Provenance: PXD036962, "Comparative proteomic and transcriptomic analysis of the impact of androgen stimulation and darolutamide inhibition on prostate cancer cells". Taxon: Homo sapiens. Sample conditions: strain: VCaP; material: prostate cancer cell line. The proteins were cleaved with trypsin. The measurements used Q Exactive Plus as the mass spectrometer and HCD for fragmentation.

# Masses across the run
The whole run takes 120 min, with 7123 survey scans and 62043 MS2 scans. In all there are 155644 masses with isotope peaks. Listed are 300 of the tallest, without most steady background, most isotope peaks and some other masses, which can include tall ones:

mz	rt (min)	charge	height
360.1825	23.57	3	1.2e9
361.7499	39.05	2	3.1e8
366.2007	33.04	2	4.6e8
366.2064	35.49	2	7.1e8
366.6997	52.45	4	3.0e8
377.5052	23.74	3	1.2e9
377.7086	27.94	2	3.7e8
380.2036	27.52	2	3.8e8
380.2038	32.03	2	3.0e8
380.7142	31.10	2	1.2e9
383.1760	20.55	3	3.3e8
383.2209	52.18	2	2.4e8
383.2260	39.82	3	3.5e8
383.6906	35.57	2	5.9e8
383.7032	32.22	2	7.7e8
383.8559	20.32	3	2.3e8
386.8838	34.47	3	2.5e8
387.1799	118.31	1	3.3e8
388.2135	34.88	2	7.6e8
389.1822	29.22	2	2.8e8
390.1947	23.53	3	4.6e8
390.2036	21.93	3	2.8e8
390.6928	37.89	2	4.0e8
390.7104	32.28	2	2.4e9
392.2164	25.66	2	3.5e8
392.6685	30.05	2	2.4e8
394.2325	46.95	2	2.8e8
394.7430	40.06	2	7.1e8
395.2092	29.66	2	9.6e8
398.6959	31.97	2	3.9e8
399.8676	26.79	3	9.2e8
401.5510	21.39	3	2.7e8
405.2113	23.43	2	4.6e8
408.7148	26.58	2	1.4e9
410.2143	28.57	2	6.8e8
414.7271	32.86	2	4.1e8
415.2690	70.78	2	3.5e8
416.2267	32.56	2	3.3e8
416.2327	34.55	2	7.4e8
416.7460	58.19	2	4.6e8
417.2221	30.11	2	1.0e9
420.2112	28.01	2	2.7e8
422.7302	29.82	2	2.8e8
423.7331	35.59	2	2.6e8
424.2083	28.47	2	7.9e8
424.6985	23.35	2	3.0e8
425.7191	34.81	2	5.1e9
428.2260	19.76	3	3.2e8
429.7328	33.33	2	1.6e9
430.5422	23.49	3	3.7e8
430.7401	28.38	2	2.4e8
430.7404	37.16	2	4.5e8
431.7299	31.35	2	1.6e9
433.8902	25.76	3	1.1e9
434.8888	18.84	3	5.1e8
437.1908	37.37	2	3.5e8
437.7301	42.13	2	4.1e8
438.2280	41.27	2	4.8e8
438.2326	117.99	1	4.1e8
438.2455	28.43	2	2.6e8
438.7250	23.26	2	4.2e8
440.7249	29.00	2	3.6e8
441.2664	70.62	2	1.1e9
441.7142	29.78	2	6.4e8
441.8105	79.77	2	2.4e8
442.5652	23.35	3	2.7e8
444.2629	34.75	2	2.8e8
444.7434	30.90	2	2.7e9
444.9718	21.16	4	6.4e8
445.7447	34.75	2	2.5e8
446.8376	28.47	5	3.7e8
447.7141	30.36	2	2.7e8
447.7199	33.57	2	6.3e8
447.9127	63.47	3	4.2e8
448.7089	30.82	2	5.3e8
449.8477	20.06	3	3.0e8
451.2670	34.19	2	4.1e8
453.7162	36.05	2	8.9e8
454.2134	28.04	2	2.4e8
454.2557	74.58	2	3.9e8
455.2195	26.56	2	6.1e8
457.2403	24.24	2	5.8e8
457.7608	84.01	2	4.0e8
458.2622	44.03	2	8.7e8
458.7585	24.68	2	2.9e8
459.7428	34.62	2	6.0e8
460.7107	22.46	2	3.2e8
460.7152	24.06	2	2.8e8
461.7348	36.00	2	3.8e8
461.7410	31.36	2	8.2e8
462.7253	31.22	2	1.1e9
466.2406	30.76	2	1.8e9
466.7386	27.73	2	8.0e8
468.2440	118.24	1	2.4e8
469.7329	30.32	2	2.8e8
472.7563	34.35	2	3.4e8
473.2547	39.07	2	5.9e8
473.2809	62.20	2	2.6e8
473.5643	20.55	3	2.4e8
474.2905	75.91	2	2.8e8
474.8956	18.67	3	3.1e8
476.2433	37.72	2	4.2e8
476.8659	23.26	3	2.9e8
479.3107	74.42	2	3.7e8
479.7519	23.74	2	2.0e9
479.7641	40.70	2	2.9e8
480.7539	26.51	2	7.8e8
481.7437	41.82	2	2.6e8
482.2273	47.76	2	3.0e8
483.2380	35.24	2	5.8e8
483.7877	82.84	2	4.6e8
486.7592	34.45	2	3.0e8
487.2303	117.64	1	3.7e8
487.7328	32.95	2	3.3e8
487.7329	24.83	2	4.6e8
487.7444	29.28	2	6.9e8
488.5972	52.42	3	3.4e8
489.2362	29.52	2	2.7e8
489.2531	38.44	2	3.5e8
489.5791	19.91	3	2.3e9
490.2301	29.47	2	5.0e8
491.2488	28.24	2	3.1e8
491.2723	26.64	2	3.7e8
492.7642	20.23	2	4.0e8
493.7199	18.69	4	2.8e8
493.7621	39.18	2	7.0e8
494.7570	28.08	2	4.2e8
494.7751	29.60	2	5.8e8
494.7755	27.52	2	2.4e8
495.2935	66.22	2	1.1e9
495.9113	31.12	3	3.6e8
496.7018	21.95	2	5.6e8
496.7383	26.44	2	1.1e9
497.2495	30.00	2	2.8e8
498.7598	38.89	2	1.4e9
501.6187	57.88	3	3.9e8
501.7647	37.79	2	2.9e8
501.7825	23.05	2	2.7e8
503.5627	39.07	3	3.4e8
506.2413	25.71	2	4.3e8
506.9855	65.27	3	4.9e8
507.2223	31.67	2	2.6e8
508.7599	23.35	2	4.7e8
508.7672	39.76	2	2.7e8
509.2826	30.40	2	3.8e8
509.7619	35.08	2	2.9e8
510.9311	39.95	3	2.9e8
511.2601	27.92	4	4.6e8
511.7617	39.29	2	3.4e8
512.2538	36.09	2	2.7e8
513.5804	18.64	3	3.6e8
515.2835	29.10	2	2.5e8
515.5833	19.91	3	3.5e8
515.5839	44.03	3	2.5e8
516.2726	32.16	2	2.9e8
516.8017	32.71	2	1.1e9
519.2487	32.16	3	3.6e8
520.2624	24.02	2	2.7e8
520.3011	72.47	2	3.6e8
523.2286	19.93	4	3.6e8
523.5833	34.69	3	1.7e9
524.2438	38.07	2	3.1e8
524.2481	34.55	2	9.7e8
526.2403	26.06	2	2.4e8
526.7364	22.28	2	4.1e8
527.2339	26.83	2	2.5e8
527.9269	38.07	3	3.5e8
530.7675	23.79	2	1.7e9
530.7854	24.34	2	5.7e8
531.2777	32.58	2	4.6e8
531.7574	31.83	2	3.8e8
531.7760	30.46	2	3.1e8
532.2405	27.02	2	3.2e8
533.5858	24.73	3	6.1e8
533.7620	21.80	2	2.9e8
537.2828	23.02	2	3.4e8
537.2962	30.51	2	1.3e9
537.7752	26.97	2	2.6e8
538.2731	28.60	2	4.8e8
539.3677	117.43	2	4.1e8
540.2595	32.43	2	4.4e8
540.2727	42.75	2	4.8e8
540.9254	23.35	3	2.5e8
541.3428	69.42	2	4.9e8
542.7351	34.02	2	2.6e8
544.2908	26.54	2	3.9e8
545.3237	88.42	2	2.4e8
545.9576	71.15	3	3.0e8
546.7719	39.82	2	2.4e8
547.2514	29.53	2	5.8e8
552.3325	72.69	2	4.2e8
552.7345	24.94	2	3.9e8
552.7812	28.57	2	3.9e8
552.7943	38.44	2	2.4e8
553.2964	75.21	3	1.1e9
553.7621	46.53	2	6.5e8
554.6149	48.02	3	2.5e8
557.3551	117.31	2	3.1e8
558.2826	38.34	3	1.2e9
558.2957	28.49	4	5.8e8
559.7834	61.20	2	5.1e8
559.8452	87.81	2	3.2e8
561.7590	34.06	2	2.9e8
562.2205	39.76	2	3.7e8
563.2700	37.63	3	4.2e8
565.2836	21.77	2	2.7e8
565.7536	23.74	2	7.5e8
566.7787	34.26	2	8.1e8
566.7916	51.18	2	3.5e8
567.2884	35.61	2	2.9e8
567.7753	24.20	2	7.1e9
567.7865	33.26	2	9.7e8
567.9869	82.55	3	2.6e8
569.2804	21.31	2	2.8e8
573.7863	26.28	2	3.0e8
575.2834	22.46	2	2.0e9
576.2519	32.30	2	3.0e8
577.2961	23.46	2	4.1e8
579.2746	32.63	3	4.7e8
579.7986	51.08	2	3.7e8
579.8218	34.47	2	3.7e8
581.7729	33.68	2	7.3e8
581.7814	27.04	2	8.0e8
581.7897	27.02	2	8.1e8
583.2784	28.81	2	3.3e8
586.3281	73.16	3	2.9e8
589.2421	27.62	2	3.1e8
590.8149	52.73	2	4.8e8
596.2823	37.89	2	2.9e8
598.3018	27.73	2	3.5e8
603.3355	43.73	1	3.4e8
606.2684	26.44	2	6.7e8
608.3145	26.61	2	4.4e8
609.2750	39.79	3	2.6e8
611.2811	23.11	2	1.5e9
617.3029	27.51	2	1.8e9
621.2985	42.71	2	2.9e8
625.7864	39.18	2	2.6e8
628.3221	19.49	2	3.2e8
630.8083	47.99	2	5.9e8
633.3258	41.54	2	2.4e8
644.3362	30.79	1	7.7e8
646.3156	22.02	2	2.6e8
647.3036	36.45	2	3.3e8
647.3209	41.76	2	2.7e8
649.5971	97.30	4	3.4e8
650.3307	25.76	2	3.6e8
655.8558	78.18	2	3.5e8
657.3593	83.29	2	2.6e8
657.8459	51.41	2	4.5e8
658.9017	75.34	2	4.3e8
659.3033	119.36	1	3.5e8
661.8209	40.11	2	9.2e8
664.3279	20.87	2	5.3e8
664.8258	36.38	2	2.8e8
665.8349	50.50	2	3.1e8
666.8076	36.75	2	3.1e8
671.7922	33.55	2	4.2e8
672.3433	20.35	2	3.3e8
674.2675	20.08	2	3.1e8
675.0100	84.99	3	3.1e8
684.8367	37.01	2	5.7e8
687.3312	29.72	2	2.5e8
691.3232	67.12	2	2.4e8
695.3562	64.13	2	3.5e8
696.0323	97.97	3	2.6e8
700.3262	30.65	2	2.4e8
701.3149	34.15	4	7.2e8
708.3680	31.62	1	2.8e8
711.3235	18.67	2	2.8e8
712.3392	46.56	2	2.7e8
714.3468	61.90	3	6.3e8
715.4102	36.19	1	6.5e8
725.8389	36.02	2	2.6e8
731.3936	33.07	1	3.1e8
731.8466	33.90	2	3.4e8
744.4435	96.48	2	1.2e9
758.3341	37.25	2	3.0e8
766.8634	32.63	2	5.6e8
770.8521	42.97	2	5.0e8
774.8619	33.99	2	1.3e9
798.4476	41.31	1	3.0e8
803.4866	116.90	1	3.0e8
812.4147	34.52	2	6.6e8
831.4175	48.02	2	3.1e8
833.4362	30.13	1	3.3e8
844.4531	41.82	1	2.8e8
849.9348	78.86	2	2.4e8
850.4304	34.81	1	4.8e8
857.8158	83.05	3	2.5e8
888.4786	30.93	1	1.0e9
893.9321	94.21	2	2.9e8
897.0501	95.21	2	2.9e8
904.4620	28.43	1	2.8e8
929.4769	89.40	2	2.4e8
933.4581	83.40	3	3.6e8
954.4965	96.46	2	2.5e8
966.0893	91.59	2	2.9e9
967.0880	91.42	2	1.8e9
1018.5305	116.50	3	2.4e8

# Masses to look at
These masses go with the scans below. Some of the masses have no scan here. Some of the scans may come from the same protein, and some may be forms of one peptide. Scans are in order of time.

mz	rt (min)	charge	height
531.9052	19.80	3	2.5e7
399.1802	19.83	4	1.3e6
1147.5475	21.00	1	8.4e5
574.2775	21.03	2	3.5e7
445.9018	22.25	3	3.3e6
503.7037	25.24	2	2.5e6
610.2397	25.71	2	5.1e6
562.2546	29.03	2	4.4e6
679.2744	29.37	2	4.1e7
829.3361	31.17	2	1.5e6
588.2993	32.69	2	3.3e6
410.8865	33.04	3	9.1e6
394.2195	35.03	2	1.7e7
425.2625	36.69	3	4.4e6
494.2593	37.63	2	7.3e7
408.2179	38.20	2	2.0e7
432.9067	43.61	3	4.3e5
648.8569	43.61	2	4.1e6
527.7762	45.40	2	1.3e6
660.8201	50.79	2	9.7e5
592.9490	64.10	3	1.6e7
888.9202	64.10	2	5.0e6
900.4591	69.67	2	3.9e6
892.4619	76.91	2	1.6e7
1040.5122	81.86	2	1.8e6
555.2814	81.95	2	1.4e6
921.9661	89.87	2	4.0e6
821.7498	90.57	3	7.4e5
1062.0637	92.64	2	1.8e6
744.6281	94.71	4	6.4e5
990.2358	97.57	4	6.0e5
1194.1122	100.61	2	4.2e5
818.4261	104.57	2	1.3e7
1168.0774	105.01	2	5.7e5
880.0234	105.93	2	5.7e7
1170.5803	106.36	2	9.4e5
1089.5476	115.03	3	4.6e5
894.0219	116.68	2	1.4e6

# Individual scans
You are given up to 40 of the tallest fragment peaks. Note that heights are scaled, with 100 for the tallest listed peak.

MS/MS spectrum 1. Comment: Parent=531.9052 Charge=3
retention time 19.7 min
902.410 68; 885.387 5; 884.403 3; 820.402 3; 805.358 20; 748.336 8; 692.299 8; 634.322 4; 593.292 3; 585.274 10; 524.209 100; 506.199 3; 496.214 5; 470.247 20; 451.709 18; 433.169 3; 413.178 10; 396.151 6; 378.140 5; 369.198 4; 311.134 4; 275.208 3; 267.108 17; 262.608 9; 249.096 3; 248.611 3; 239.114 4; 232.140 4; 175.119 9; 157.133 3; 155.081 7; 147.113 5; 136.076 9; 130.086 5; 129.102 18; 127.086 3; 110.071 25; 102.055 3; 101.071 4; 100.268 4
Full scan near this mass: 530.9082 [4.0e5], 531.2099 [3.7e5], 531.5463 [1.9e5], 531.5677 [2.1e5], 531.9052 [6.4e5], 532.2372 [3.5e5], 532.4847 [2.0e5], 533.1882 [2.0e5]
Explained peaks:
175.119: y1
232.140: y2
369.198: y3
470.247: y4
585.274: y5
748.336: y6
805.358: y7
902.410: y8
451.709: y8^2
267.108: b2
396.151: b3
524.209: b4
262.608: b4^2
311.134: b5^2
692.299: b6
884.403: y8-H2O
885.387: y8-NH3
249.096: b2-H2O
378.140: b3-H2O
506.199: b4-H2O
496.214: b9-H2O^2
239.114: a2
127.086: int PG-CO
155.081: int PG
433.169: int PGYD
101.071: imm Q
102.055: imm E
110.071: imm H
136.076: imm Y
Putative IDs:
#1 HEEQPAPGYDTHGR | secure, 99%
Source protein: Tight junction protein 1 (TJP1, Q07157)

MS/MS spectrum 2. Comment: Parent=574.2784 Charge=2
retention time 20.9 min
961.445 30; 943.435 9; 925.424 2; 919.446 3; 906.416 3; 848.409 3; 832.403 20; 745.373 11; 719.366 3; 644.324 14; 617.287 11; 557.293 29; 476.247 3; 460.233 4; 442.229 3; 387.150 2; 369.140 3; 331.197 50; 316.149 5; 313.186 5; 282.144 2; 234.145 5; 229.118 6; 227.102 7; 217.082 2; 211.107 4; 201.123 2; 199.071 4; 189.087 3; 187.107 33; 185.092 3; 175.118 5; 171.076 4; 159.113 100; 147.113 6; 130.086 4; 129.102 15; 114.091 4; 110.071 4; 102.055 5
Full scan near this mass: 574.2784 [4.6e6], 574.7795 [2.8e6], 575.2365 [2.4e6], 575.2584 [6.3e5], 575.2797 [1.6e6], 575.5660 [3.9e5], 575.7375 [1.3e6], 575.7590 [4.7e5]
Explained peaks:
147.113: y1
234.145: y2
331.197: y3
557.293: y5
644.324: y6
745.373: y7
832.403: y8
961.445: y9
187.107: b2
316.149: b3
129.102: y1-H2O
130.086: y1-NH3
313.186: y3-H2O
442.229: y4-H2O
943.435: y9-H2O
159.113: a2
171.076: int ST-H2O
185.092: int SP
189.087: int ST
199.071: int ES-H2O
201.123: int VE-CO
211.107: int VE-H2O
217.082: int ES
227.102: int PE
229.118: int VE
102.055: imm E
Putative IDs:
#1 SVESTSPEPSK | secure, 99%
Source protein: Protein SON (SON, P18583)

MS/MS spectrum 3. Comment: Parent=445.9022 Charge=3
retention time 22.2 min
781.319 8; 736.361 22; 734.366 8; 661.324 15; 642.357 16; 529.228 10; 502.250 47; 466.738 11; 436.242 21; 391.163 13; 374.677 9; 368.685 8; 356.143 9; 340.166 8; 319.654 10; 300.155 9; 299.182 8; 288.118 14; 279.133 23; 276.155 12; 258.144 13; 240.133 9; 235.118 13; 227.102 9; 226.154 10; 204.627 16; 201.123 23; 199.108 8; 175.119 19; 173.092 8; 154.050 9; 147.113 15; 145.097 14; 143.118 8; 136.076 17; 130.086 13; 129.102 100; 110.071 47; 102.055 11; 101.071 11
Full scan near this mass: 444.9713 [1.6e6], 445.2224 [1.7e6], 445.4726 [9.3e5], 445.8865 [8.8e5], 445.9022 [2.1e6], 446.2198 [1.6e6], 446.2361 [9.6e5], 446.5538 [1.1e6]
Explained peaks:
147.113: y1
276.155: y2
502.250: y4
736.361: y6
368.685: y6^2
129.102: y1-H2O
130.086: y1-NH3
258.144: y2-H2O
288.118: int TAD
300.155: int ADL
356.143: int PEE
102.055: imm E
110.071: imm H
Putative IDs:
#1 KTADLAPHPEEK | probable, 90%
Source protein: Calcium uptake protein 1, mitochondrial (MICU1, Q9BPX6)

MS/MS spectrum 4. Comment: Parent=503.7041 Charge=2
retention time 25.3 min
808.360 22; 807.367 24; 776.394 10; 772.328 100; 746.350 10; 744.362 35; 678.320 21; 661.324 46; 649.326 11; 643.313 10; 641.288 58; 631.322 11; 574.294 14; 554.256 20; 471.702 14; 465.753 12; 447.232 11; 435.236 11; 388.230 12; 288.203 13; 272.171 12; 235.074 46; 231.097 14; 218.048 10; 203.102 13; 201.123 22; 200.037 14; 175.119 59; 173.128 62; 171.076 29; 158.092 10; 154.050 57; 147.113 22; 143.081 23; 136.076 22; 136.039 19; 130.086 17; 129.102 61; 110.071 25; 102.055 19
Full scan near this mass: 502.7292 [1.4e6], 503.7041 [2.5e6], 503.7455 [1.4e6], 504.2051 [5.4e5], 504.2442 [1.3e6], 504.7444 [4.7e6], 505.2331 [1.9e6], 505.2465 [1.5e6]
Explained peaks:
175.119: y1
554.256: y4
641.288: y5
772.328: y6
235.074: b2
158.092: y1-NH3
171.076: b2-CH4SO
471.702: precursor-CH4SO^2
102.055: imm E
136.076: imm Y
Putative IDs:
#1 SM[Oxidation]MSSYER | secure, 99%
Source protein: Protein SON (SON, P18583)

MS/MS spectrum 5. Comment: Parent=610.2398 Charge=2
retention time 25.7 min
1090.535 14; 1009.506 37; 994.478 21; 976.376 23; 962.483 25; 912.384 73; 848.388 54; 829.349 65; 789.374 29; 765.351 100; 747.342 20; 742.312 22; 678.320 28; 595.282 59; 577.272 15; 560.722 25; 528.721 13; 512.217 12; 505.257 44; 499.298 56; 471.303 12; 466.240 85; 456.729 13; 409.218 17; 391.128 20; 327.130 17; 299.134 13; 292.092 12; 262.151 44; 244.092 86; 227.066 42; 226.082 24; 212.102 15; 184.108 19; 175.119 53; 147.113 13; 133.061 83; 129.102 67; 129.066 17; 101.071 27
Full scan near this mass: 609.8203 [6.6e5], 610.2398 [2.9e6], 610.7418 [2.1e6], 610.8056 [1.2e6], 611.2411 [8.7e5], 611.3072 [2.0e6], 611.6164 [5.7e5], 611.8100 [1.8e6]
Explained peaks:
175.119: y1
262.151: y2
409.218: y3
466.240: y4
595.282: y5
742.312: y6
829.349: y7
976.376: y8
244.092: b2
391.128: b3
577.272: y5-H2O
678.320: y6-CH4SO
765.351: y7-CH4SO
912.384: y8-CH4SO
226.082: b2-H2O
227.066: b2-NH3
327.130: b3-CH4SO
101.071: imm Q
Putative IDs:
#1 DQM[Oxidation]SM[Oxidation]EGFSR | secure, 99%
Source protein: 1-phosphatidylinositol 4,5-bisphosphate phosphodiesterase beta-3 (PLCB3, Q01970)

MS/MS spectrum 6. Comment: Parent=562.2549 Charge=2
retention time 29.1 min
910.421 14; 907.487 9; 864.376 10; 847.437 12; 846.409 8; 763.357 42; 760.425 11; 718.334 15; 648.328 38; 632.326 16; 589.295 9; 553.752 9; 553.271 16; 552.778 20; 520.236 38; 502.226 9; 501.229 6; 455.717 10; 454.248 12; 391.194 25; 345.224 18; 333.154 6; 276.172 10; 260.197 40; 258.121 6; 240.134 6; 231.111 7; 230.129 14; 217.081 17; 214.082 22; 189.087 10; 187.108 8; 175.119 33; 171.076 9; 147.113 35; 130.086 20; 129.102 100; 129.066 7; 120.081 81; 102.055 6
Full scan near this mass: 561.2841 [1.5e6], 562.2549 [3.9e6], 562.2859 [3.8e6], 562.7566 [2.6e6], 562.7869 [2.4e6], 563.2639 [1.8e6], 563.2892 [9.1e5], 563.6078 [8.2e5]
Explained peaks:
175.119: y1
391.194: y3
520.236: y4
648.328: y5
763.357: y6
910.421: y7
455.717: y7^2
214.082: b2
502.226: y4-H2O
333.154: a3
189.087: int ES-CO
217.081: int ES
102.055: imm E
120.081: imm F
Putative IDs:
#1 [Formyl]-ANFDKESER | probable, 85%
Source protein: Importin subunit beta-1 (KPNB1, Q14974)

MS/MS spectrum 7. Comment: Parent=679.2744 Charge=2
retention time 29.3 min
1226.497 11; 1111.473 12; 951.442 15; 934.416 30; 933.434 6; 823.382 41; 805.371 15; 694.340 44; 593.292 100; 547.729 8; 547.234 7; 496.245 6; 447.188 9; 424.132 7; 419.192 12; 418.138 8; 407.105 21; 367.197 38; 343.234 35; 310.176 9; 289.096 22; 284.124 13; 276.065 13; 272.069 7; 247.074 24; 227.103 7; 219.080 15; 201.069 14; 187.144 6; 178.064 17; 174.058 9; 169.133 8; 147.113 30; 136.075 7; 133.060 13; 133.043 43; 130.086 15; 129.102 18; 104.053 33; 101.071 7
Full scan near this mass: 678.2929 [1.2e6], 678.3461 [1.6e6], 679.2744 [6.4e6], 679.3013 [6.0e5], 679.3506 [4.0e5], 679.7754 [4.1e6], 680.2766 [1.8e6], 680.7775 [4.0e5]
Explained peaks:
147.113: y1
310.176: y2
367.197: y3
496.245: y4
593.292: y5
694.340: y6
823.382: y7
951.442: y8
1111.473: y9
1226.497: y10
247.074: b2
407.105: b3
129.102: y1-H2O
130.086: y1-NH3
805.371: y7-H2O
933.434: y8-H2O
934.416: y8-NH3
547.234: y9-H2O^2
547.729: y9-NH3^2
219.080: a2
227.103: int PE
276.065: int DC[Carbamidomethyl]
284.124: int PEG
289.096: int C[Carbamidomethyl]Q
418.138: int C[Carbamidomethyl]QE
447.188: int PEGY
101.071: imm Q
104.053: imm M
133.043: imm C(cam)
136.075: imm Y
Putative IDs:
#1 MDC[Carbamidomethyl]QETPEGYK | secure, 99%
Source protein: Filamin-B (FLNB, O75369)

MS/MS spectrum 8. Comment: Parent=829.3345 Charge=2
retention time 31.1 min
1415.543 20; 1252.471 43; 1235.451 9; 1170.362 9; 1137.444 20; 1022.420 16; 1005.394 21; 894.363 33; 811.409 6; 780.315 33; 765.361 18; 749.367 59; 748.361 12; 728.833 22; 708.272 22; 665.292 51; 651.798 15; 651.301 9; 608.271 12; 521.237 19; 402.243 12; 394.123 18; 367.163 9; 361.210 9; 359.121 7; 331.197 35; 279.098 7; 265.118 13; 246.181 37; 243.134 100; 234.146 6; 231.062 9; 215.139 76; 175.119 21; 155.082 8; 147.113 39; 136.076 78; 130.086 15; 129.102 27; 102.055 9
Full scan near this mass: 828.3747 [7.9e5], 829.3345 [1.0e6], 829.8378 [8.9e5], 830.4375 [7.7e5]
Explained peaks:
147.113: y1
246.181: y2
361.210: y3
521.237: y4
608.271: y5
665.292: y6
780.315: y7
894.363: y8
1022.420: y9
1252.471: y11
1415.543: y12
708.272: y12^2
243.134: b2
1137.444: b10
129.102: y1-H2O
130.086: y1-NH3
1005.394: y9-NH3
1235.451: y11-NH3
215.139: a2
231.062: int N[Deamidated]D
279.098: int YN[Deamidated]
359.121: int N[Deamidated]DQ
394.123: int YN[Deamidated]D
102.055: imm E
136.076: imm Y
Putative IDs:
#1 IEYN[Deamidated]DQNDGSC[Carbamidomethyl]DVK | secure, 99%
Source protein: Filamin-B (FLNB, O75369)

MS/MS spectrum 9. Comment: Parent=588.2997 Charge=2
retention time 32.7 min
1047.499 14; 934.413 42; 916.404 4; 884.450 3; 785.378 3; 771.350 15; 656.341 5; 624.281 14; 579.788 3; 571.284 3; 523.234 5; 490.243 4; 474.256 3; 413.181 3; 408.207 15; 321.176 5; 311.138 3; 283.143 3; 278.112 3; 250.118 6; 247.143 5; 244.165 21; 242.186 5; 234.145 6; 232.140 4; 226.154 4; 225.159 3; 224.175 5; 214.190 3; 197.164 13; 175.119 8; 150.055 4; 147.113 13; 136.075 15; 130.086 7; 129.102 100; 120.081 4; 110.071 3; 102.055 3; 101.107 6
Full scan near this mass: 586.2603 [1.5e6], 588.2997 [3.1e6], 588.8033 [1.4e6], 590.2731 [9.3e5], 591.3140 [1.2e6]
Explained peaks:
147.113: y1
234.145: y2
321.176: y3
408.207: y4
523.234: y5
624.281: y6
771.350: y7
934.413: y8
1047.499: y9
242.186: b2
129.102: y1-H2O
130.086: y1-NH3
916.404: y8-H2O
224.175: b2-H2O
225.159: b2-NH3
101.107: a1
214.190: a2
579.788: precursor-NH3^2
283.143: int YF-CO
311.138: int YF
120.081: imm F
136.075: imm Y
Putative IDs:
#1 KIYFTDSSSK | secure, 99%
Source protein: Adipocyte plasma membrane-associated protein (APMAP, Q9HDC9)

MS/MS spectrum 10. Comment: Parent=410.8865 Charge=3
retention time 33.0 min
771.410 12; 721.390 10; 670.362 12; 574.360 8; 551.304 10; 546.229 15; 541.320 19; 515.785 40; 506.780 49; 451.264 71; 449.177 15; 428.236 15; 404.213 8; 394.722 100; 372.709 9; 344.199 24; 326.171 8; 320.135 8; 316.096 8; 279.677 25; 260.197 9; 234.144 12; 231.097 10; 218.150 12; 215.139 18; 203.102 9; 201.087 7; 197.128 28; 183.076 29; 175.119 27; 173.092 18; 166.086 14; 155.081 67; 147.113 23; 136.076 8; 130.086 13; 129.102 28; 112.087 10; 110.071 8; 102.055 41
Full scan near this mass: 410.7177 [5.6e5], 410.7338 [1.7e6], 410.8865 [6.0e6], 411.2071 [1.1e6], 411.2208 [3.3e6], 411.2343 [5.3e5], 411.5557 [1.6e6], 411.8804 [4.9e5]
Explained peaks:
175.119: y1
279.677: y4^2
344.199: y5^2
394.722: y6^2
451.264: y7^2
515.785: y8^2
551.304: y9^2
201.087: b2
428.236: y3-NH3
541.320: y4-NH3
670.362: y5-NH3
771.410: y6-NH3
506.780: y8-H2O^2
183.076: b2-H2O
102.055: a1
173.092: a2
197.128: int LT-H2O
203.102: int TE-CO
215.139: int LT
231.097: int TE
112.087: imm R-NH3
Putative IDs:
#1 EAELTEINRR | secure, 99%
Source protein: 1-phosphatidylinositol 4,5-bisphosphate phosphodiesterase beta-3 (PLCB3, Q01970)

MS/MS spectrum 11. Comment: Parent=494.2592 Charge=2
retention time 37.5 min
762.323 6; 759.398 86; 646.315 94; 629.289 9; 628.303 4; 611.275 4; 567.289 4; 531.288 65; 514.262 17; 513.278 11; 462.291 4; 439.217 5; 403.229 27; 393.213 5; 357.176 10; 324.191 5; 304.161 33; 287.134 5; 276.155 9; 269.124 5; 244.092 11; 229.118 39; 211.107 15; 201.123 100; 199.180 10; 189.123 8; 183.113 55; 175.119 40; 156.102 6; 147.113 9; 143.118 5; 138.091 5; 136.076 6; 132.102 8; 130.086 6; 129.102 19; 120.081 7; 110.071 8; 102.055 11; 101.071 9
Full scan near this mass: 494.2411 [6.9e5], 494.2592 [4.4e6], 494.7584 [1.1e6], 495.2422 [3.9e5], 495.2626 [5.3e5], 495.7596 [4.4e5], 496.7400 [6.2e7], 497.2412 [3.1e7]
Explained peaks:
175.119: y1
304.161: y2
403.229: y3
531.288: y4
646.315: y5
759.398: y6
229.118: b2
287.134: y2-NH3
513.278: y4-H2O
514.262: y4-NH3
628.303: y5-H2O
629.289: y5-NH3
211.107: b2-H2O
324.191: b3-H2O
439.217: b4-H2O
102.055: a1
201.123: a2
244.092: int DQ
357.176: int LDQ
101.071: imm Q
Putative IDs:
#1 EVLDQVER | secure, 99%
Source protein: Proto-oncogene tyrosine-protein kinase Src (SRC, P12931)

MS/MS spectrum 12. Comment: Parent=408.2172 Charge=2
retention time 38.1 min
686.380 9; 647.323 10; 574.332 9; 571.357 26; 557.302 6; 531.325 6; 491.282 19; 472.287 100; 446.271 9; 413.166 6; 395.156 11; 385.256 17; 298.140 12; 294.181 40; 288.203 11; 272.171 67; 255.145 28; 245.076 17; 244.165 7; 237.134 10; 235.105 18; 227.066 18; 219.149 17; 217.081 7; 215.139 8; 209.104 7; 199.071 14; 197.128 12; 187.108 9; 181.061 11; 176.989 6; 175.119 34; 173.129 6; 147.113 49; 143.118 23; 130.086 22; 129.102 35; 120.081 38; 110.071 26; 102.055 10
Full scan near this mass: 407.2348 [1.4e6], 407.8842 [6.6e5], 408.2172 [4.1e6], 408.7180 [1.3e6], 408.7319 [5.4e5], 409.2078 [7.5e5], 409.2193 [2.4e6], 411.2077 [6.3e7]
Explained peaks:
175.119: y1
272.171: y2
385.256: y3
472.287: y4
571.357: y5
686.380: y6
245.076: b2
255.145: y2-NH3
227.066: b2-H2O
413.166: b4-H2O
102.055: a1
217.081: a2
187.108: int VS
Putative IDs:
#1 EDVSIPR | secure, 99%
Source protein: Isoform 2 of Myomegalin (PDE4DIP, Q5VU43-2) (or a close relative)

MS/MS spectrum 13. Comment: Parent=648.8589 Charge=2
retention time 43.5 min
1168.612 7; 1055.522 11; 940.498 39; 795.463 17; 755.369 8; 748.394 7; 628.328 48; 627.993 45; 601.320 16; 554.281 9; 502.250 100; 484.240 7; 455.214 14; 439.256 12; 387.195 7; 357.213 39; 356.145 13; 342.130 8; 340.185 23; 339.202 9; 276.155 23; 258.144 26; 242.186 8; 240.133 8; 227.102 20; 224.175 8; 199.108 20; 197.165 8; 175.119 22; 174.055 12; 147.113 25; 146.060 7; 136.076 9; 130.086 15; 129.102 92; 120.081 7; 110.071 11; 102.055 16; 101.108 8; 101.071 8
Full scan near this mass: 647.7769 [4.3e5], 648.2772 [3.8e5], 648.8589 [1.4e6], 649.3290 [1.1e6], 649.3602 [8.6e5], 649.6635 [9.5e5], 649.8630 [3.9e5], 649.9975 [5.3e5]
Explained peaks:
147.113: y1
276.155: y2
502.250: y4
601.320: y5
940.498: y8
1055.522: y9
1168.612: y10
242.186: b2
357.213: b3
795.463: b7
129.102: y1-H2O
130.086: y1-NH3
258.144: y2-H2O
484.240: y4-H2O
224.175: b2-H2O
339.202: b3-H2O
340.185: b3-NH3
101.108: a1
199.108: int PE-CO
227.102: int PE
342.130: int DPE
356.145: int PEE
439.256: int PEIV
455.214: int LDPE
102.055: imm E
Putative IDs:
#1 KLDPEIVPEEK | secure, 99%
Source protein: mRNA cap guanine-N(7) methyltransferase (RNMT, O43148)

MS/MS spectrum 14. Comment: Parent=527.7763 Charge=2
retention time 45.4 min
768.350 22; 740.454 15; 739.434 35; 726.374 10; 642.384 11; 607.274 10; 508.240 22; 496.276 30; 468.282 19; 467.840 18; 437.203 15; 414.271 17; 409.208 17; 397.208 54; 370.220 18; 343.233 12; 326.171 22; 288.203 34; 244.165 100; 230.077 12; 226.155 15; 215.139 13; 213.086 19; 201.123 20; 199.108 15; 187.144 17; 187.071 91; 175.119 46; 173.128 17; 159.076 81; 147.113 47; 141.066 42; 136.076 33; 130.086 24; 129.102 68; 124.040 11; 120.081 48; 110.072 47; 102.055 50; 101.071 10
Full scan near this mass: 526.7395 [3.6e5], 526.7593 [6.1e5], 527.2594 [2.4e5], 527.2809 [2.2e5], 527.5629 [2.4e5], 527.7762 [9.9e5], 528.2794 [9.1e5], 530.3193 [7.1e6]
Explained peaks:
147.113: y1
244.165: y2
343.233: y3
414.271: y4
642.384: y6
739.434: y7
370.220: y7^2
187.071: b2
129.102: y1-H2O
130.086: y1-NH3
226.155: y2-H2O
159.076: a2
326.171: int PDI
397.208: int PDIA
496.276: int PDIAV
102.055: imm E
Putative IDs:
#1 GEEPDIAVPK | secure, 99%
Source protein: Coiled-coil domain-containing protein 137 (CCDC137, Q6PK04)

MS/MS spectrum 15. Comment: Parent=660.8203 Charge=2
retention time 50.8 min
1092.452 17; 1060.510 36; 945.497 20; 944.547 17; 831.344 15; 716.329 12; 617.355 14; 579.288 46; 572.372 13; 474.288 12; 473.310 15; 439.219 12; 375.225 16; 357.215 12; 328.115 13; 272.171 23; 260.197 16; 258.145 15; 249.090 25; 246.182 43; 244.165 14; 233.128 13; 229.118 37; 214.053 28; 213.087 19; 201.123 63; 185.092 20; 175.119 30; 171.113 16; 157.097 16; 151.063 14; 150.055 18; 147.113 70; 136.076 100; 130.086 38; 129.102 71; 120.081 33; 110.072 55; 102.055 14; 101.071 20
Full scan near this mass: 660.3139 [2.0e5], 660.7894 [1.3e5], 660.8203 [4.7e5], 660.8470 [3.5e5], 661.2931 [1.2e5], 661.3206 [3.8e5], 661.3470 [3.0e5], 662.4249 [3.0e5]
Explained peaks:
147.113: y1
246.182: y2
375.225: y3
474.288: y4
945.497: y8
1060.510: y9
579.288: y10^2
129.102: y1-H2O
130.086: y1-NH3
357.215: y3-H2O
233.128: a2
328.115: int PDD
102.055: imm E
136.076: imm Y
Putative IDs:
#1 YPDDENLVEVK | secure, 99%
Source protein: Puromycin-sensitive aminopeptidase (NPEPPS, P55786) (or a close relative)

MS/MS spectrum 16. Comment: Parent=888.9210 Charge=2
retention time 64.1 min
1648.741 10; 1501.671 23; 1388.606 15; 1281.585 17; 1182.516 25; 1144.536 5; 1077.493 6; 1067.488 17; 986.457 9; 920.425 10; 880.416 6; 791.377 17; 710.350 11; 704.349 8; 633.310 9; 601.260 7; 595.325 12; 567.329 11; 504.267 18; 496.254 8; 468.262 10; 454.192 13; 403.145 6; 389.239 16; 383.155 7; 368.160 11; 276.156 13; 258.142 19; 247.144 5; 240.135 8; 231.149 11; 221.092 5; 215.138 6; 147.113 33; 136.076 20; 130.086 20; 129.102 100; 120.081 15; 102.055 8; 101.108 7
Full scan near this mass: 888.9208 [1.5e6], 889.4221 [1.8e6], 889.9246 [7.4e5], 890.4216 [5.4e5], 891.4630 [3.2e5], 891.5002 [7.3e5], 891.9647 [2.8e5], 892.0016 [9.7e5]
Explained peaks:
147.113: y1
276.156: y2
389.239: y3
504.267: y4
633.310: y5
704.349: y6
791.377: y7
920.425: y8
1067.488: y9
1182.516: y10
1281.585: y11
1648.741: y14
496.254: b4
595.325: b5
710.350: b6
986.457: b8
1144.536: b10
1388.606: b12
1501.671: b13
129.102: y1-H2O
130.086: y1-NH3
258.142: y2-H2O
101.108: a1
468.262: a4
567.329: a5
880.416: precursor-NH3^2
221.092: int GY
368.160: int FGY
403.145: int SAED
102.055: imm E
120.081: imm F
136.076: imm Y
Putative IDs:
#1 KFGYVDFESAEDLEK | secure, 99%
Source protein: Nucleolin (NCL, P19338)

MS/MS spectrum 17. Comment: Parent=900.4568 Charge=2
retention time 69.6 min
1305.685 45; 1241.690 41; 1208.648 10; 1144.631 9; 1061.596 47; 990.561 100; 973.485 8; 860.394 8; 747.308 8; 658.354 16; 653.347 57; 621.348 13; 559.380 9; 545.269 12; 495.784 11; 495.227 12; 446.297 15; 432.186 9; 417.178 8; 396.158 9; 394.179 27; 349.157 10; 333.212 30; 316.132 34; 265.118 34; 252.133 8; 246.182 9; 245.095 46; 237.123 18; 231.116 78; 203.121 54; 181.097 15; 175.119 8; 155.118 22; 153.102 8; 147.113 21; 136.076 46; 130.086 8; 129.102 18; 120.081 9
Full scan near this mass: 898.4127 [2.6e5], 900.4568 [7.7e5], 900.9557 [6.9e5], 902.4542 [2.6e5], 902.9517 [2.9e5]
Explained peaks:
147.113: y1
246.182: y2
333.212: y3
446.297: y4
559.380: y5
990.561: y9
495.784: y9^2
1061.596: y10
1305.685: y12
653.347: y12^2
231.116: b2
394.179: b3
495.227: b4
129.102: y1-H2O
130.086: y1-NH3
1144.631: y11-CH4SO
1241.690: y12-CH4SO
621.348: y12-CH4SO^2
203.121: a2
237.123: int YT-CO
245.095: int PM[Oxidation]
265.118: int YT
316.132: int PM[Oxidation]A
396.158: int MYT
417.178: int TPM[Oxidation]A
432.186: int PGNY
545.269: int PGNYL
658.354: int PGNYLI
136.076: imm Y
Putative IDs:
#1 VMYTPM[Oxidation]APGNYLISVK | secure, 99%
Source protein: Filamin-B (FLNB, O75369)

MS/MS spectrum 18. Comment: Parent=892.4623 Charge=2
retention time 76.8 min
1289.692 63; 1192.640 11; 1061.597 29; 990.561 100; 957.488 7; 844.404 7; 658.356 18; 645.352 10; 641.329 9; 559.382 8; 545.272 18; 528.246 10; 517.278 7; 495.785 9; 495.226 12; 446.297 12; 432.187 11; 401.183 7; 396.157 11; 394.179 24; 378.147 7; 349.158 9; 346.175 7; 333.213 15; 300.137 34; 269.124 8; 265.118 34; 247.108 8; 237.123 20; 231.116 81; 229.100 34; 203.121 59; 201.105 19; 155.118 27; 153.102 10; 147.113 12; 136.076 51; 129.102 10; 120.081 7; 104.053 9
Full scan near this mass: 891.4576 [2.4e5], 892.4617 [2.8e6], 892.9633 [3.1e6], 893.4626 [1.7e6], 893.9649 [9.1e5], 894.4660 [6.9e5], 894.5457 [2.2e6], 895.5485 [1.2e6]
Relative to scan 17, this peptide measures about 15.99 Da lighter. The peaks in common include that scan's b4, y1, y3, y4, y5, y9, y9^2 and y10. Moved by the same mass, divided by the ion's charge: that scan's y12 to 1289.692, y12^2 to 645.352.
Explained peaks:
147.113: y1
333.213: y3
446.297: y4
559.382: y5
990.561: y9
495.785: y9^2
1061.597: y10
1192.640: y11
1289.692: y12
645.352: y12^2
231.116: b2
394.179: b3
495.226: b4
129.102: y1-H2O
203.121: a2
201.105: int PM-CO
229.100: int PM
237.123: int YT-CO
247.108: int YT-H2O
265.118: int YT
269.124: int PGN
300.137: int PMA
378.147: int MYT-H2O
396.157: int MYT
401.183: int TPMA
432.187: int PGNY
545.272: int PGNYL
658.356: int PGNYLI
104.053: imm M
136.076: imm Y
Putative IDs:
#1 VMYTPMAPGNYLISVK | secure, 99%
Source protein: Filamin-B (FLNB, O75369)

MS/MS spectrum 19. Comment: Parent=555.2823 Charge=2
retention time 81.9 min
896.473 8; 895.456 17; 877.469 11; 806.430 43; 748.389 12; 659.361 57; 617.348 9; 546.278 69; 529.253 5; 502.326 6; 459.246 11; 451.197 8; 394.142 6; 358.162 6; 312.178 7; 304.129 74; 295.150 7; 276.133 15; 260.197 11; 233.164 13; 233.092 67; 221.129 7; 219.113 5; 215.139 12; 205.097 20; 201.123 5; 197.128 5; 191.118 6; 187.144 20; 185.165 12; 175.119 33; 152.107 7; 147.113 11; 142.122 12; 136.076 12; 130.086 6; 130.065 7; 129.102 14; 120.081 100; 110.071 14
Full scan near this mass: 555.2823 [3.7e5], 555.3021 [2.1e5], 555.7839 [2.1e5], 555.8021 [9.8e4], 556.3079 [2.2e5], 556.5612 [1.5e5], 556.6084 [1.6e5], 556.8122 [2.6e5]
Explained peaks:
175.119: y1
312.178: y2
459.246: y3
546.278: y4
659.361: y5
806.430: y6
877.469: y7
233.092: b2
304.129: b3
451.197: b4
295.150: y2-NH3
529.253: y4-NH3
205.097: a2
276.133: a3
191.118: int FA-CO
201.123: int IS
219.113: int FA
110.071: imm H
120.081: imm F
Putative IDs:
#1 [Formyl]-GFAFISFHR | probable, 90%
Source protein: Eukaryotic translation initiation factor 3 subunit G (EIF3G, O75821)

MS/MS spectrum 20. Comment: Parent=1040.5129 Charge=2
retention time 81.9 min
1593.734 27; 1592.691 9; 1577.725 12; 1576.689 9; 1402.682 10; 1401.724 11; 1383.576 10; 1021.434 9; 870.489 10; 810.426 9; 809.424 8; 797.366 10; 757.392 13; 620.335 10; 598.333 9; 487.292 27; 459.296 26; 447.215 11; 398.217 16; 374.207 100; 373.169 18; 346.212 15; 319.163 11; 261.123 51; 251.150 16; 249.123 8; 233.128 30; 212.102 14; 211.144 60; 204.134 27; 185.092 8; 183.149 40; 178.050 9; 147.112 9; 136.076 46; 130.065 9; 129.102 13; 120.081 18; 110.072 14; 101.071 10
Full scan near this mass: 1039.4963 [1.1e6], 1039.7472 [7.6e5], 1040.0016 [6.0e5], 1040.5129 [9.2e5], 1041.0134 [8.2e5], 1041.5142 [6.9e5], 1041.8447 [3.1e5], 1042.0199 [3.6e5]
Explained peaks:
147.112: y1
204.134: y2
319.163: y3
447.215: y4
1021.434: y8
1383.576: y11
1593.734: y13
797.366: y13^2
211.144: b2
374.207: b3
487.292: b4
129.102: y1-H2O
1576.689: y13-NH3
183.149: a2
346.212: a3
459.296: a4
233.128: int PY-CO
261.123: int PY
101.071: imm Q
120.081: imm F
136.076: imm Y
Putative IDs:
#1 IPYLPITNFNQNW[Dioxidation]QDGK | probable, 85%
Source protein: Filamin-B (FLNB, O75369)

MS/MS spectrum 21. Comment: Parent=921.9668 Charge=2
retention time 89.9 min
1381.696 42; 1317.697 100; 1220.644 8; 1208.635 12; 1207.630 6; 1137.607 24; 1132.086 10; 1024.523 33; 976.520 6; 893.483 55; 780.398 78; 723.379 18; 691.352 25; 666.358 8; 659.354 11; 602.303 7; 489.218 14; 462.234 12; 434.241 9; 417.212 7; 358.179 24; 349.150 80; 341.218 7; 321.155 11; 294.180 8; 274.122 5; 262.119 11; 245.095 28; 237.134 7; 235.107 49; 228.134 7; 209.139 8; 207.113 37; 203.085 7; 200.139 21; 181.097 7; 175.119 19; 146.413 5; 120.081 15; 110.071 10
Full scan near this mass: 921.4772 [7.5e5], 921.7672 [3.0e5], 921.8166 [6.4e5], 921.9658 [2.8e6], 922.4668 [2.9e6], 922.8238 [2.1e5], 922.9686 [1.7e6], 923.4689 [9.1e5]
Explained peaks:
175.119: y1
666.358: y6
723.379: y7
780.398: y8
893.483: y9
1024.523: y10
1137.607: y11
1381.696: y13
691.352: y13^2
235.107: b2
349.150: b3
462.234: b4
1220.644: y12-CH4SO
1317.697: y13-CH4SO
659.354: y13-CH4SO^2
207.113: a2
321.155: a3
434.241: a4
200.139: int NL-CO
228.134: int NL
245.095: int PM[Oxidation]
262.119: int FN
358.179: int LPM[Oxidation]
489.218: int PM[Oxidation]LM
602.303: int PM[Oxidation]LML
120.081: imm F
Putative IDs:
#1 SFNLPM[Oxidation]LMLGGGGYTIR | secure, 99%
Source protein: Histone deacetylase 1 (HDAC1, Q13547)

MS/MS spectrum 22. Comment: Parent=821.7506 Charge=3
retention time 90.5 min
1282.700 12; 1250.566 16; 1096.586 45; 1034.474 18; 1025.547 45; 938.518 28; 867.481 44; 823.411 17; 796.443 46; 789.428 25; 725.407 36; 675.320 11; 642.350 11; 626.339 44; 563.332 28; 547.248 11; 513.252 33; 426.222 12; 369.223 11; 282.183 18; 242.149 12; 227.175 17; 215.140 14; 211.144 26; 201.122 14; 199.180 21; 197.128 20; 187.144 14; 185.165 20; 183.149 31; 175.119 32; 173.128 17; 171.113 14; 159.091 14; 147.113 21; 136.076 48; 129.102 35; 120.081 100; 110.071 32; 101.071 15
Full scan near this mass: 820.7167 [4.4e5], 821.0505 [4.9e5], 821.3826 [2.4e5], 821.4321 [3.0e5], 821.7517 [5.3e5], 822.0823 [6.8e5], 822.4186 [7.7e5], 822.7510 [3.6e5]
Explained peaks:
175.119: y1
426.222: y3
513.252: y4
626.339: y5
725.407: y6
796.443: y7
867.481: y8
938.518: y9
1025.547: y10
1096.586: y11
1282.700: y13
136.076: b2^2
547.248: b4
1034.474: b9
1250.566: b11-H2O
675.320: b12-H2O^2
129.102: a1
171.113: int VA
173.128: int SL-CO
201.122: int SL
242.149: int AAV
110.071: imm H
120.081: imm F
Putative IDs:
#1 [Formyl]-KNFESLSEAFSVASAAAVLSHNR | outside chance, 30%
Source protein: Dolichyl-diphosphooligosaccharide--protein glycosyltransferase subunit 2 (RPN2, P04844), if the peptide is right

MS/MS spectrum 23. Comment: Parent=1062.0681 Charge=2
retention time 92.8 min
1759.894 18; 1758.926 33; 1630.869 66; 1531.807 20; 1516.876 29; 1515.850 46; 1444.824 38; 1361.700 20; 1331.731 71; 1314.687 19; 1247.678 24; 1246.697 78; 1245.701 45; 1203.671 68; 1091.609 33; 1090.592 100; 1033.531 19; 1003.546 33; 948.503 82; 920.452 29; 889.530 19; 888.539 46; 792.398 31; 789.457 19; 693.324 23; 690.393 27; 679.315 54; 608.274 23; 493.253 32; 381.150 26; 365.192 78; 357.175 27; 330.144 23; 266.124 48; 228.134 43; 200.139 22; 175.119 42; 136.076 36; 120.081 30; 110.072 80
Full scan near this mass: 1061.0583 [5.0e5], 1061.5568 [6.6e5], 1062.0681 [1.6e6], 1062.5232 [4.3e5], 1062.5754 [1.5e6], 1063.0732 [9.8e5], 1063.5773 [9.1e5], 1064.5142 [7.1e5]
Explained peaks:
175.119: y1
690.393: y6
789.457: y7
888.539: y8
1003.546: y9
1090.592: y10
1203.671: y11
1331.731: y12
1444.824: y13
1515.850: y14
1630.869: y15
1758.926: y16
948.503: y17^2
228.134: b2
365.192: b3
493.253: b4
608.274: b5
679.315: b6
792.398: b7
920.452: b8
1033.531: b9
1314.687: y12-NH3
200.139: a2
266.124: int QH
381.150: int HQD
110.072: imm H
Putative IDs:
#1 VQHQDALQISDVVMASLLR | secure, 99%
Source protein: Importin subunit beta-1 (KPNB1, Q14974)

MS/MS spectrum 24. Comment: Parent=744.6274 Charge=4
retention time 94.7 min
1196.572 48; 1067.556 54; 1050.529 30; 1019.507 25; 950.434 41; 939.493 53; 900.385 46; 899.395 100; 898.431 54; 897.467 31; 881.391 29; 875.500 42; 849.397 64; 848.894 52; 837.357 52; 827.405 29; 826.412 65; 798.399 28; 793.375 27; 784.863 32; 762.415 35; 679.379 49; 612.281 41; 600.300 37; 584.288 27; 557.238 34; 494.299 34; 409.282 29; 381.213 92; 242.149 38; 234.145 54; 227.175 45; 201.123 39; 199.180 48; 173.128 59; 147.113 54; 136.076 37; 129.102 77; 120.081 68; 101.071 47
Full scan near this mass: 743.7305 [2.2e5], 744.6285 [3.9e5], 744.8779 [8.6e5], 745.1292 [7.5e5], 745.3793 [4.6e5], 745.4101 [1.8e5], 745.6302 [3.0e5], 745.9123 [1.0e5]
Explained peaks:
147.113: y1
234.145: y2
381.213: y3
494.299: y4
679.379: y6
826.412: y7
939.493: y8
1067.556: y9
612.281: b5
899.395: b8
1196.572: b11
784.863: b14^2
848.894: b15^2
898.431: b16^2
129.102: y1-H2O
762.415: y7-CH4SO
875.500: y8-CH4SO
1050.529: y9-NH3
881.391: b8-H2O
584.288: a5
173.128: int SI-CO
201.123: int SI
242.149: int IQ
101.071: imm Q
120.081: imm F
849.397: b15^2 isotope
Putative IDs:
#1 LM[Oxidation]DHVGTEPSIKEDQVIQLM[Oxidation]NAIFSK | secure, 99%
Source protein: Dolichyl-diphosphooligosaccharide--protein glycosyltransferase subunit 2 (RPN2, P04844)

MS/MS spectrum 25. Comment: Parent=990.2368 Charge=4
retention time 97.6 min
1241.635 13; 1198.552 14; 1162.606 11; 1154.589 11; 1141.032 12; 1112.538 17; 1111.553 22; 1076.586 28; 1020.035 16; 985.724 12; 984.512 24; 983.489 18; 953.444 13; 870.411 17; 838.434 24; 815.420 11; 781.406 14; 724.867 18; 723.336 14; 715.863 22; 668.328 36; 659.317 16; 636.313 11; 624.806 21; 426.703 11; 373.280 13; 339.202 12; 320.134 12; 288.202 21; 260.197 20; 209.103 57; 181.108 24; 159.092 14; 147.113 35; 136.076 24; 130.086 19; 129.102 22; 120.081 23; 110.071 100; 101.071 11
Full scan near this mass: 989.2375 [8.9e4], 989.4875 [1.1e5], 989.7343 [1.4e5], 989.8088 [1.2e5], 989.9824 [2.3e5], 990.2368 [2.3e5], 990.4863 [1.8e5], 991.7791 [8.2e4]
Explained peaks:
147.113: y1
260.197: y2
373.280: y3
209.103: b2
636.313: b6
723.336: b7
870.411: b8
983.489: b9
1111.553: b10
624.806: b11^2
668.328: b12^2
724.867: b13^2
781.406: b14^2
838.434: b15^2
953.444: b25^3
129.102: y1-H2O
130.086: y1-NH3
320.134: b3-H2O
426.703: b8-H2O^2
659.317: b12-H2O^2
715.863: b13-H2O^2
181.108: a2
985.724: precursor-H2O^4
101.071: imm Q
110.071: imm H
120.081: imm F
136.076: imm Y
Putative IDs:
#1 HAEGQLSFIQHSLINPEIFCFADYPCHTVATDILK | probable, 90%
Source protein: CCR4-NOT transcription complex subunit 1 (CNOT1, A5YKK6)

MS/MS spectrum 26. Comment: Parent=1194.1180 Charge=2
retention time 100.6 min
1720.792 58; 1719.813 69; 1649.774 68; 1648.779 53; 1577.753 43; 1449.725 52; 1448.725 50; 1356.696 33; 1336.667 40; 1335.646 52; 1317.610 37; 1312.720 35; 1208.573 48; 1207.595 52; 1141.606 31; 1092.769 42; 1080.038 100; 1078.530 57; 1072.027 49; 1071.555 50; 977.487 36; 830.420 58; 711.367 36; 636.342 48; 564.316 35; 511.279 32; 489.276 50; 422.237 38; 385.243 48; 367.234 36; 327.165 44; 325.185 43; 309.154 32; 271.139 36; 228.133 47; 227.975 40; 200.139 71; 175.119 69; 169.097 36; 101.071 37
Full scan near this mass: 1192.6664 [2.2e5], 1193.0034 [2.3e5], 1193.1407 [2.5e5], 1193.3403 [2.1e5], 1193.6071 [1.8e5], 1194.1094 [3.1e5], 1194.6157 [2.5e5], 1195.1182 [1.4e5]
Explained peaks:
175.119: y1
489.276: y5
636.342: y6
830.420: y8
977.487: y9
1078.530: y10
1207.595: y11
1335.646: y12
1448.725: y13
1577.753: y14
1648.779: y15
1719.813: y16
1080.038: y21^2
228.133: b2
325.185: b3
1317.610: y12-H2O
1071.555: y21-NH3^2
200.139: a2
169.097: int PA
327.165: int PAGT
101.071: imm Q
1449.725: y13 isotope
1649.774: y15 isotope
Putative IDs:
#1 NLPAGTLAAQ[Deamidated]LQETFGHFGSLGR with an M+1 precursor | probable, 90%
Source protein: Probable RNA-binding protein 19 (RBM19, Q9Y4C8)

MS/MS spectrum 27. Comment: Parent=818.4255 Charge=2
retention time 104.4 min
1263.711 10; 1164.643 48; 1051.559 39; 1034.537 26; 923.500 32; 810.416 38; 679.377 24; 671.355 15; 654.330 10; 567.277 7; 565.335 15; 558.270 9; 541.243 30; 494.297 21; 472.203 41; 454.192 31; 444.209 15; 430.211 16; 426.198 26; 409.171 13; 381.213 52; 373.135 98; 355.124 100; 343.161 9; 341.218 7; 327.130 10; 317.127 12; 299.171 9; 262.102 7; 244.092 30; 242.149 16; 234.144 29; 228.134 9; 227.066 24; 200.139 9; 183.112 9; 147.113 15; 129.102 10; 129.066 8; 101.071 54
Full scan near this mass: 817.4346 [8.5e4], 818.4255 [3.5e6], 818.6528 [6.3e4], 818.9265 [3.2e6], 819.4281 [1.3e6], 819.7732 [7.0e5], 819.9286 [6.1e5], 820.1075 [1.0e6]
Relative to scan 24, this peptide measures about 1339.64 Da lighter. Shared peaks include that scan's y1, y2, y3, y4 and y6.
Explained peaks:
147.113: y1
234.144: y2
381.213: y3
494.297: y4
565.335: y5
679.377: y6
810.416: y7
923.500: y8
1051.559: y9
1164.643: y10
1263.711: y11
373.135: b3
472.203: b4
129.102: y1-H2O
1034.537: y9-NH3
227.066: b2-H2O
355.124: b3-H2O
454.192: b4-H2O
567.277: b5-H2O
444.209: a4
200.139: int QV-CO
228.134: int QV
242.149: int IQ
244.092: int DQ
299.171: int NAI
317.127: int MNA
341.218: int QVI
343.161: int DQV
430.211: int LMNA
101.071: imm Q
Putative IDs:
#1 EDQVIQLMNAIFSK | secure, 99%
Source protein: Dolichyl-diphosphooligosaccharide--protein glycosyltransferase subunit 2 (RPN2, P04844)

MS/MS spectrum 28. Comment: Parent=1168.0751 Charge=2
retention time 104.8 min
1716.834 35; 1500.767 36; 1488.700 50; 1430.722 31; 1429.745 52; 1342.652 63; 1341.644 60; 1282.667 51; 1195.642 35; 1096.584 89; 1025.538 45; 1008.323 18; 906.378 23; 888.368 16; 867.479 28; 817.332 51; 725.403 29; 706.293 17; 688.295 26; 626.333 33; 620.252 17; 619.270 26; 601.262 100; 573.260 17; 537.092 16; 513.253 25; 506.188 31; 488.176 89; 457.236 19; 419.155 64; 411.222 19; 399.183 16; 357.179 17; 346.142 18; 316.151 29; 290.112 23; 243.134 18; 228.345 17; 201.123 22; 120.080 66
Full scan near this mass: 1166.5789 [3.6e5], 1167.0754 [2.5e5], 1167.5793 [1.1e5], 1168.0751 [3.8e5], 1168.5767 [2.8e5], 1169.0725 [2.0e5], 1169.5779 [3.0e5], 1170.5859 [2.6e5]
Explained peaks:
513.253: y4
626.333: y5
725.403: y6
867.479: y8
1025.538: y10
1096.584: y11
1195.642: y12
1282.667: y13
1429.745: y14
1500.767: y15
1716.834: y17
290.112: b2
419.155: b3
506.188: b4
619.270: b5
706.293: b6
906.378: b8
488.176: b4-H2O
601.262: b5-H2O
688.295: b6-H2O
817.332: b7-H2O
888.368: b8-H2O
201.123: int SL
120.080: imm F
Putative IDs:
#1 [Formyl]-NFESLSEAFSVASAAAVLSHNR | probable, 90%
Source protein: Dolichyl-diphosphooligosaccharide--protein glycosyltransferase subunit 2 (RPN2, P04844)

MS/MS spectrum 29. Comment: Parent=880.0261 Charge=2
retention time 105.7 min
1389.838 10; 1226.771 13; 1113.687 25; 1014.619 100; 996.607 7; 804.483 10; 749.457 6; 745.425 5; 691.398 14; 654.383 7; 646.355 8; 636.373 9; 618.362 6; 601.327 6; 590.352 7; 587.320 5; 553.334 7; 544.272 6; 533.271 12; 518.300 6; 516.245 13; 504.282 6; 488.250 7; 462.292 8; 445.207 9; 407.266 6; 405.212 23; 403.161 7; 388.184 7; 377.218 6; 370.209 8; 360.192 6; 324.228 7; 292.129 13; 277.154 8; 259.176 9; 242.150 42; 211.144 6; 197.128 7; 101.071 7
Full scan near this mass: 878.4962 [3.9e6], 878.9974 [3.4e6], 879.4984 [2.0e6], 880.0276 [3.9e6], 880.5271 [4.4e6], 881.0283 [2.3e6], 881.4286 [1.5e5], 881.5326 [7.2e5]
Explained peaks:
462.292: y4
590.352: y5
691.398: y6
804.483: y7
1014.619: y9
1113.687: y10
1226.771: y11
1389.838: y12
242.150: b3
370.209: b4
533.271: b5
646.355: b6
745.425: b7
996.607: y9-H2O
516.245: b5-NH3
101.071: a2
618.362: a6
197.128: int VP
211.144: int PI
277.154: int YL
292.129: int QY
324.228: int PIL
405.212: int LQY
504.282: int QYLV
518.300: int LQYL
553.334: int PILTQ
654.383: int PILTQT
Putative IDs:
#1 GALQYLVPILTQTLTK | secure, 99%
Source protein: Importin subunit beta-1 (KPNB1, Q14974)

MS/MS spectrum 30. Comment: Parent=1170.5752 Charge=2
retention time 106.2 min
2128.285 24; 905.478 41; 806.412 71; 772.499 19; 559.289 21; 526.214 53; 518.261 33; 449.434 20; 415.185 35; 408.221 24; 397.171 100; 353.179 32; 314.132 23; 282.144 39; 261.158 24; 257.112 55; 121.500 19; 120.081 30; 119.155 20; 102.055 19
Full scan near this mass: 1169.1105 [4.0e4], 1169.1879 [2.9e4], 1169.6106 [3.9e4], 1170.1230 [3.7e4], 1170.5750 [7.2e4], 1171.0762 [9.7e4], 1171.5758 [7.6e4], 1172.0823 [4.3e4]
Explained peaks:
261.158: y2
408.221: y3
806.412: y7
905.478: y8
257.112: b2
314.132: b3
415.185: b4
397.171: b4-H2O
526.214: b5-H2O
518.261: int PTTAF
102.055: imm E
120.081: imm F
Putative IDs:
#1 [Formyl]-VEGTEPTTAFNLFVGNLNFNK | uncertain, 40%
Source protein: Nucleolin (NCL, P19338), if the peptide is right

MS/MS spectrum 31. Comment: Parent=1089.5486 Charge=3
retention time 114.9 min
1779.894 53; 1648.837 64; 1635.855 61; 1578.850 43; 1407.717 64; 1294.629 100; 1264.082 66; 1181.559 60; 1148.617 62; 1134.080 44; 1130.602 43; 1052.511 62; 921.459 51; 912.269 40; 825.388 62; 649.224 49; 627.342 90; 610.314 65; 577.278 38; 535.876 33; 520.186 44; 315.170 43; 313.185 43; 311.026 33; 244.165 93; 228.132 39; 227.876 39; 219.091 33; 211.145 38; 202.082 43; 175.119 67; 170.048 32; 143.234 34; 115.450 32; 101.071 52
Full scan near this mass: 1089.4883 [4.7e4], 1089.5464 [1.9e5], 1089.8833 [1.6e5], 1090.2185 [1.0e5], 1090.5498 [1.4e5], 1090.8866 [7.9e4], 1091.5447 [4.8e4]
Explained peaks:
175.119: y1
825.388: y7
1052.511: y9
1181.559: y10
1294.629: y11
1407.717: y12
1648.837: y14
1779.894: y15
1264.082: y21^2
313.185: b3
627.342: b6
921.459: y8-NH3
610.314: b6-NH3
649.224: int PFC[Carbamidomethyl]DE
101.071: imm Q
Putative IDs:
#1 ALQSNIIPFC[Carbamidomethyl]DEVMQLLLENLGNENVHR | probable, 90%
Source protein: Importin subunit beta-1 (KPNB1, Q14974)

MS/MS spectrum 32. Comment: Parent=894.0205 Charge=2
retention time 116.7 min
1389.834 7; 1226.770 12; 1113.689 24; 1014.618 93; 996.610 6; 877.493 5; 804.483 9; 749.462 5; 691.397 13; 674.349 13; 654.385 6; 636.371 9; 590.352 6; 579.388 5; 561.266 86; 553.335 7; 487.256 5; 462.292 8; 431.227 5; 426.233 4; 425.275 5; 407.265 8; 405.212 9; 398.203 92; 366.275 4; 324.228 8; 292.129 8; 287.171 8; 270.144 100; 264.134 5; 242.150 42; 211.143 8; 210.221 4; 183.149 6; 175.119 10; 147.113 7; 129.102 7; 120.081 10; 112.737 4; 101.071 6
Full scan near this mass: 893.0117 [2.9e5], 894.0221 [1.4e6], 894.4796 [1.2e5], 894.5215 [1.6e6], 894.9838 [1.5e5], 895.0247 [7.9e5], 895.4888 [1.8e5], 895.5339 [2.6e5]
Against scan 29, this peptide measures about 27.99 Da heavier. Shared peaks include that scan's y4, y5, y6, y7, y9, y10, y11 and y12. Moved by the same mass: that scan's b3 to 270.144, b4 to 398.203, b5 to 561.266, b6 to 674.349.
Explained peaks:
147.113: y1
462.292: y4
590.352: y5
691.397: y6
804.483: y7
1014.618: y9
1113.689: y10
1226.770: y11
1389.834: y12
270.144: b3
398.203: b4
561.266: b5
674.349: b6
129.102: y1-H2O
996.610: y9-H2O
242.150: a3
183.149: int PI-CO
211.143: int PI
264.134: int QY-CO
292.129: int QY
324.228: int PIL
405.212: int LQY
425.275: int PILT
553.335: int PILTQ
654.385: int PILTQT
101.071: imm Q
Putative IDs:
#1 [Formyl]-GALQYLVPILTQTLTK | probable, 90%
Source protein: Importin subunit beta-1 (KPNB1, Q14974)

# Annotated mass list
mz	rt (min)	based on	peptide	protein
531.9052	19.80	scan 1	HEEQPAPGYDTHGR	TJP1
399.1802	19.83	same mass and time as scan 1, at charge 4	HEEQPAPGYDTHGR	TJP1
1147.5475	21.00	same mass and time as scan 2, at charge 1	SVESTSPEPSK	SON
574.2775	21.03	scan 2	SVESTSPEPSK	SON
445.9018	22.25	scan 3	KTADLAPHPEEK	MICU1
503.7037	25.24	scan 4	SM[Oxidation]MSSYER	SON
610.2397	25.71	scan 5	DQM[Oxidation]SM[Oxidation]EGFSR	PLCB3
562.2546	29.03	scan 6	[Formyl]-ANFDKESER	KPNB1
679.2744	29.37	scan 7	MDC[Carbamidomethyl]QETPEGYK	FLNB
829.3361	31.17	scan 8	IEYN[Deamidated]DQNDGSC[Carbamidomethyl]DVK	FLNB
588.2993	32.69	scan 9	KIYFTDSSSK	APMAP
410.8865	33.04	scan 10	EAELTEINRR	PLCB3
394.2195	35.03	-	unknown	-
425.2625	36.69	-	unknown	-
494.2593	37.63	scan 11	EVLDQVER	SRC
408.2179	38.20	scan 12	EDVSIPR	PDE4DIP (or a close relative)
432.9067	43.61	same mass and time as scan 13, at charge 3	KLDPEIVPEEK	RNMT
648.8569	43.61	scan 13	KLDPEIVPEEK	RNMT
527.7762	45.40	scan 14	GEEPDIAVPK	CCDC137
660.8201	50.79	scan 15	YPDDENLVEVK	NPEPPS (or a close relative)
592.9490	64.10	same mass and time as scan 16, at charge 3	KFGYVDFESAEDLEK	NCL
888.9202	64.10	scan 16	KFGYVDFESAEDLEK	NCL
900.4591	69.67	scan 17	VMYTPM[Oxidation]APGNYLISVK	FLNB
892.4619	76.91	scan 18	VMYTPMAPGNYLISVK	FLNB
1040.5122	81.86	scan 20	IPYLPITNFNQNW[Dioxidation]QDGK	FLNB
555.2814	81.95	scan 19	[Formyl]-GFAFISFHR	EIF3G
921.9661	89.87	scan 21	SFNLPM[Oxidation]LMLGGGGYTIR	HDAC1
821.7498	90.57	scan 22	[Formyl]-KNFESLSEAFSVASAAAVLSHNR (only a guess)	RPN2, if the peptide is right
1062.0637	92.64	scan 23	VQHQDALQISDVVMASLLR	KPNB1
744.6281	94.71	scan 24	LM[Oxidation]DHVGTEPSIKEDQVIQLM[Oxidation]NAIFSK	RPN2
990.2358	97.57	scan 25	HAEGQLSFIQHSLINPEIFCFADYPCHTVATDILK	CNOT1
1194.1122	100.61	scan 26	NLPAGTLAAQ[Deamidated]LQETFGHFGSLGR with an M+1 precursor	RBM19
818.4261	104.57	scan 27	EDQVIQLMNAIFSK	RPN2
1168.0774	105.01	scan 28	[Formyl]-NFESLSEAFSVASAAAVLSHNR	RPN2
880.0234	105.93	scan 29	GALQYLVPILTQTLTK	KPNB1
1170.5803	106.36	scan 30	[Formyl]-VEGTEPTTAFNLFVGNLNFNK (only a guess)	NCL, if the peptide is right
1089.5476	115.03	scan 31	ALQSNIIPFC[Carbamidomethyl]DEVMQLLLENLGNENVHR	KPNB1
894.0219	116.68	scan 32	[Formyl]-GALQYLVPILTQTLTK	KPNB1

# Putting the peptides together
- Scans 2 and 4: 2 peptides of Protein SON (SON, P18583). These scans cover residues 278-288 and 1008-1015 of its 2426 residues.
- Scans 5 and 10: 2 peptides of 1-phosphatidylinositol 4,5-bisphosphate phosphodiesterase beta-3 (PLCB3, Q01970). These scans cover residues 289-298 and 1118-1127 of its 1234 residues.
- Scans 6, 23, 29, 31 and 32: 4 peptides of Importin subunit beta-1 (KPNB1, Q14974). These scans cover residues 207-215, 317-332, 595-613 and 680-707 of its 876 residues.
- Scans 7, 8, 17, 18 and 20: 4 peptides of Filamin-B (FLNB, O75369). These scans cover residues 153-169, 594-607 and 2429-2455 of its 2602 residues.
- Scans 24, 27 and 28: 3 peptides of Dolichyl-diphosphooligosaccharide--protein glycosyltransferase subunit 2 (RPN2, P04844). These scans cover residues 218-243 and 245-266 of its 631 residues. Scan 22 may belong here too.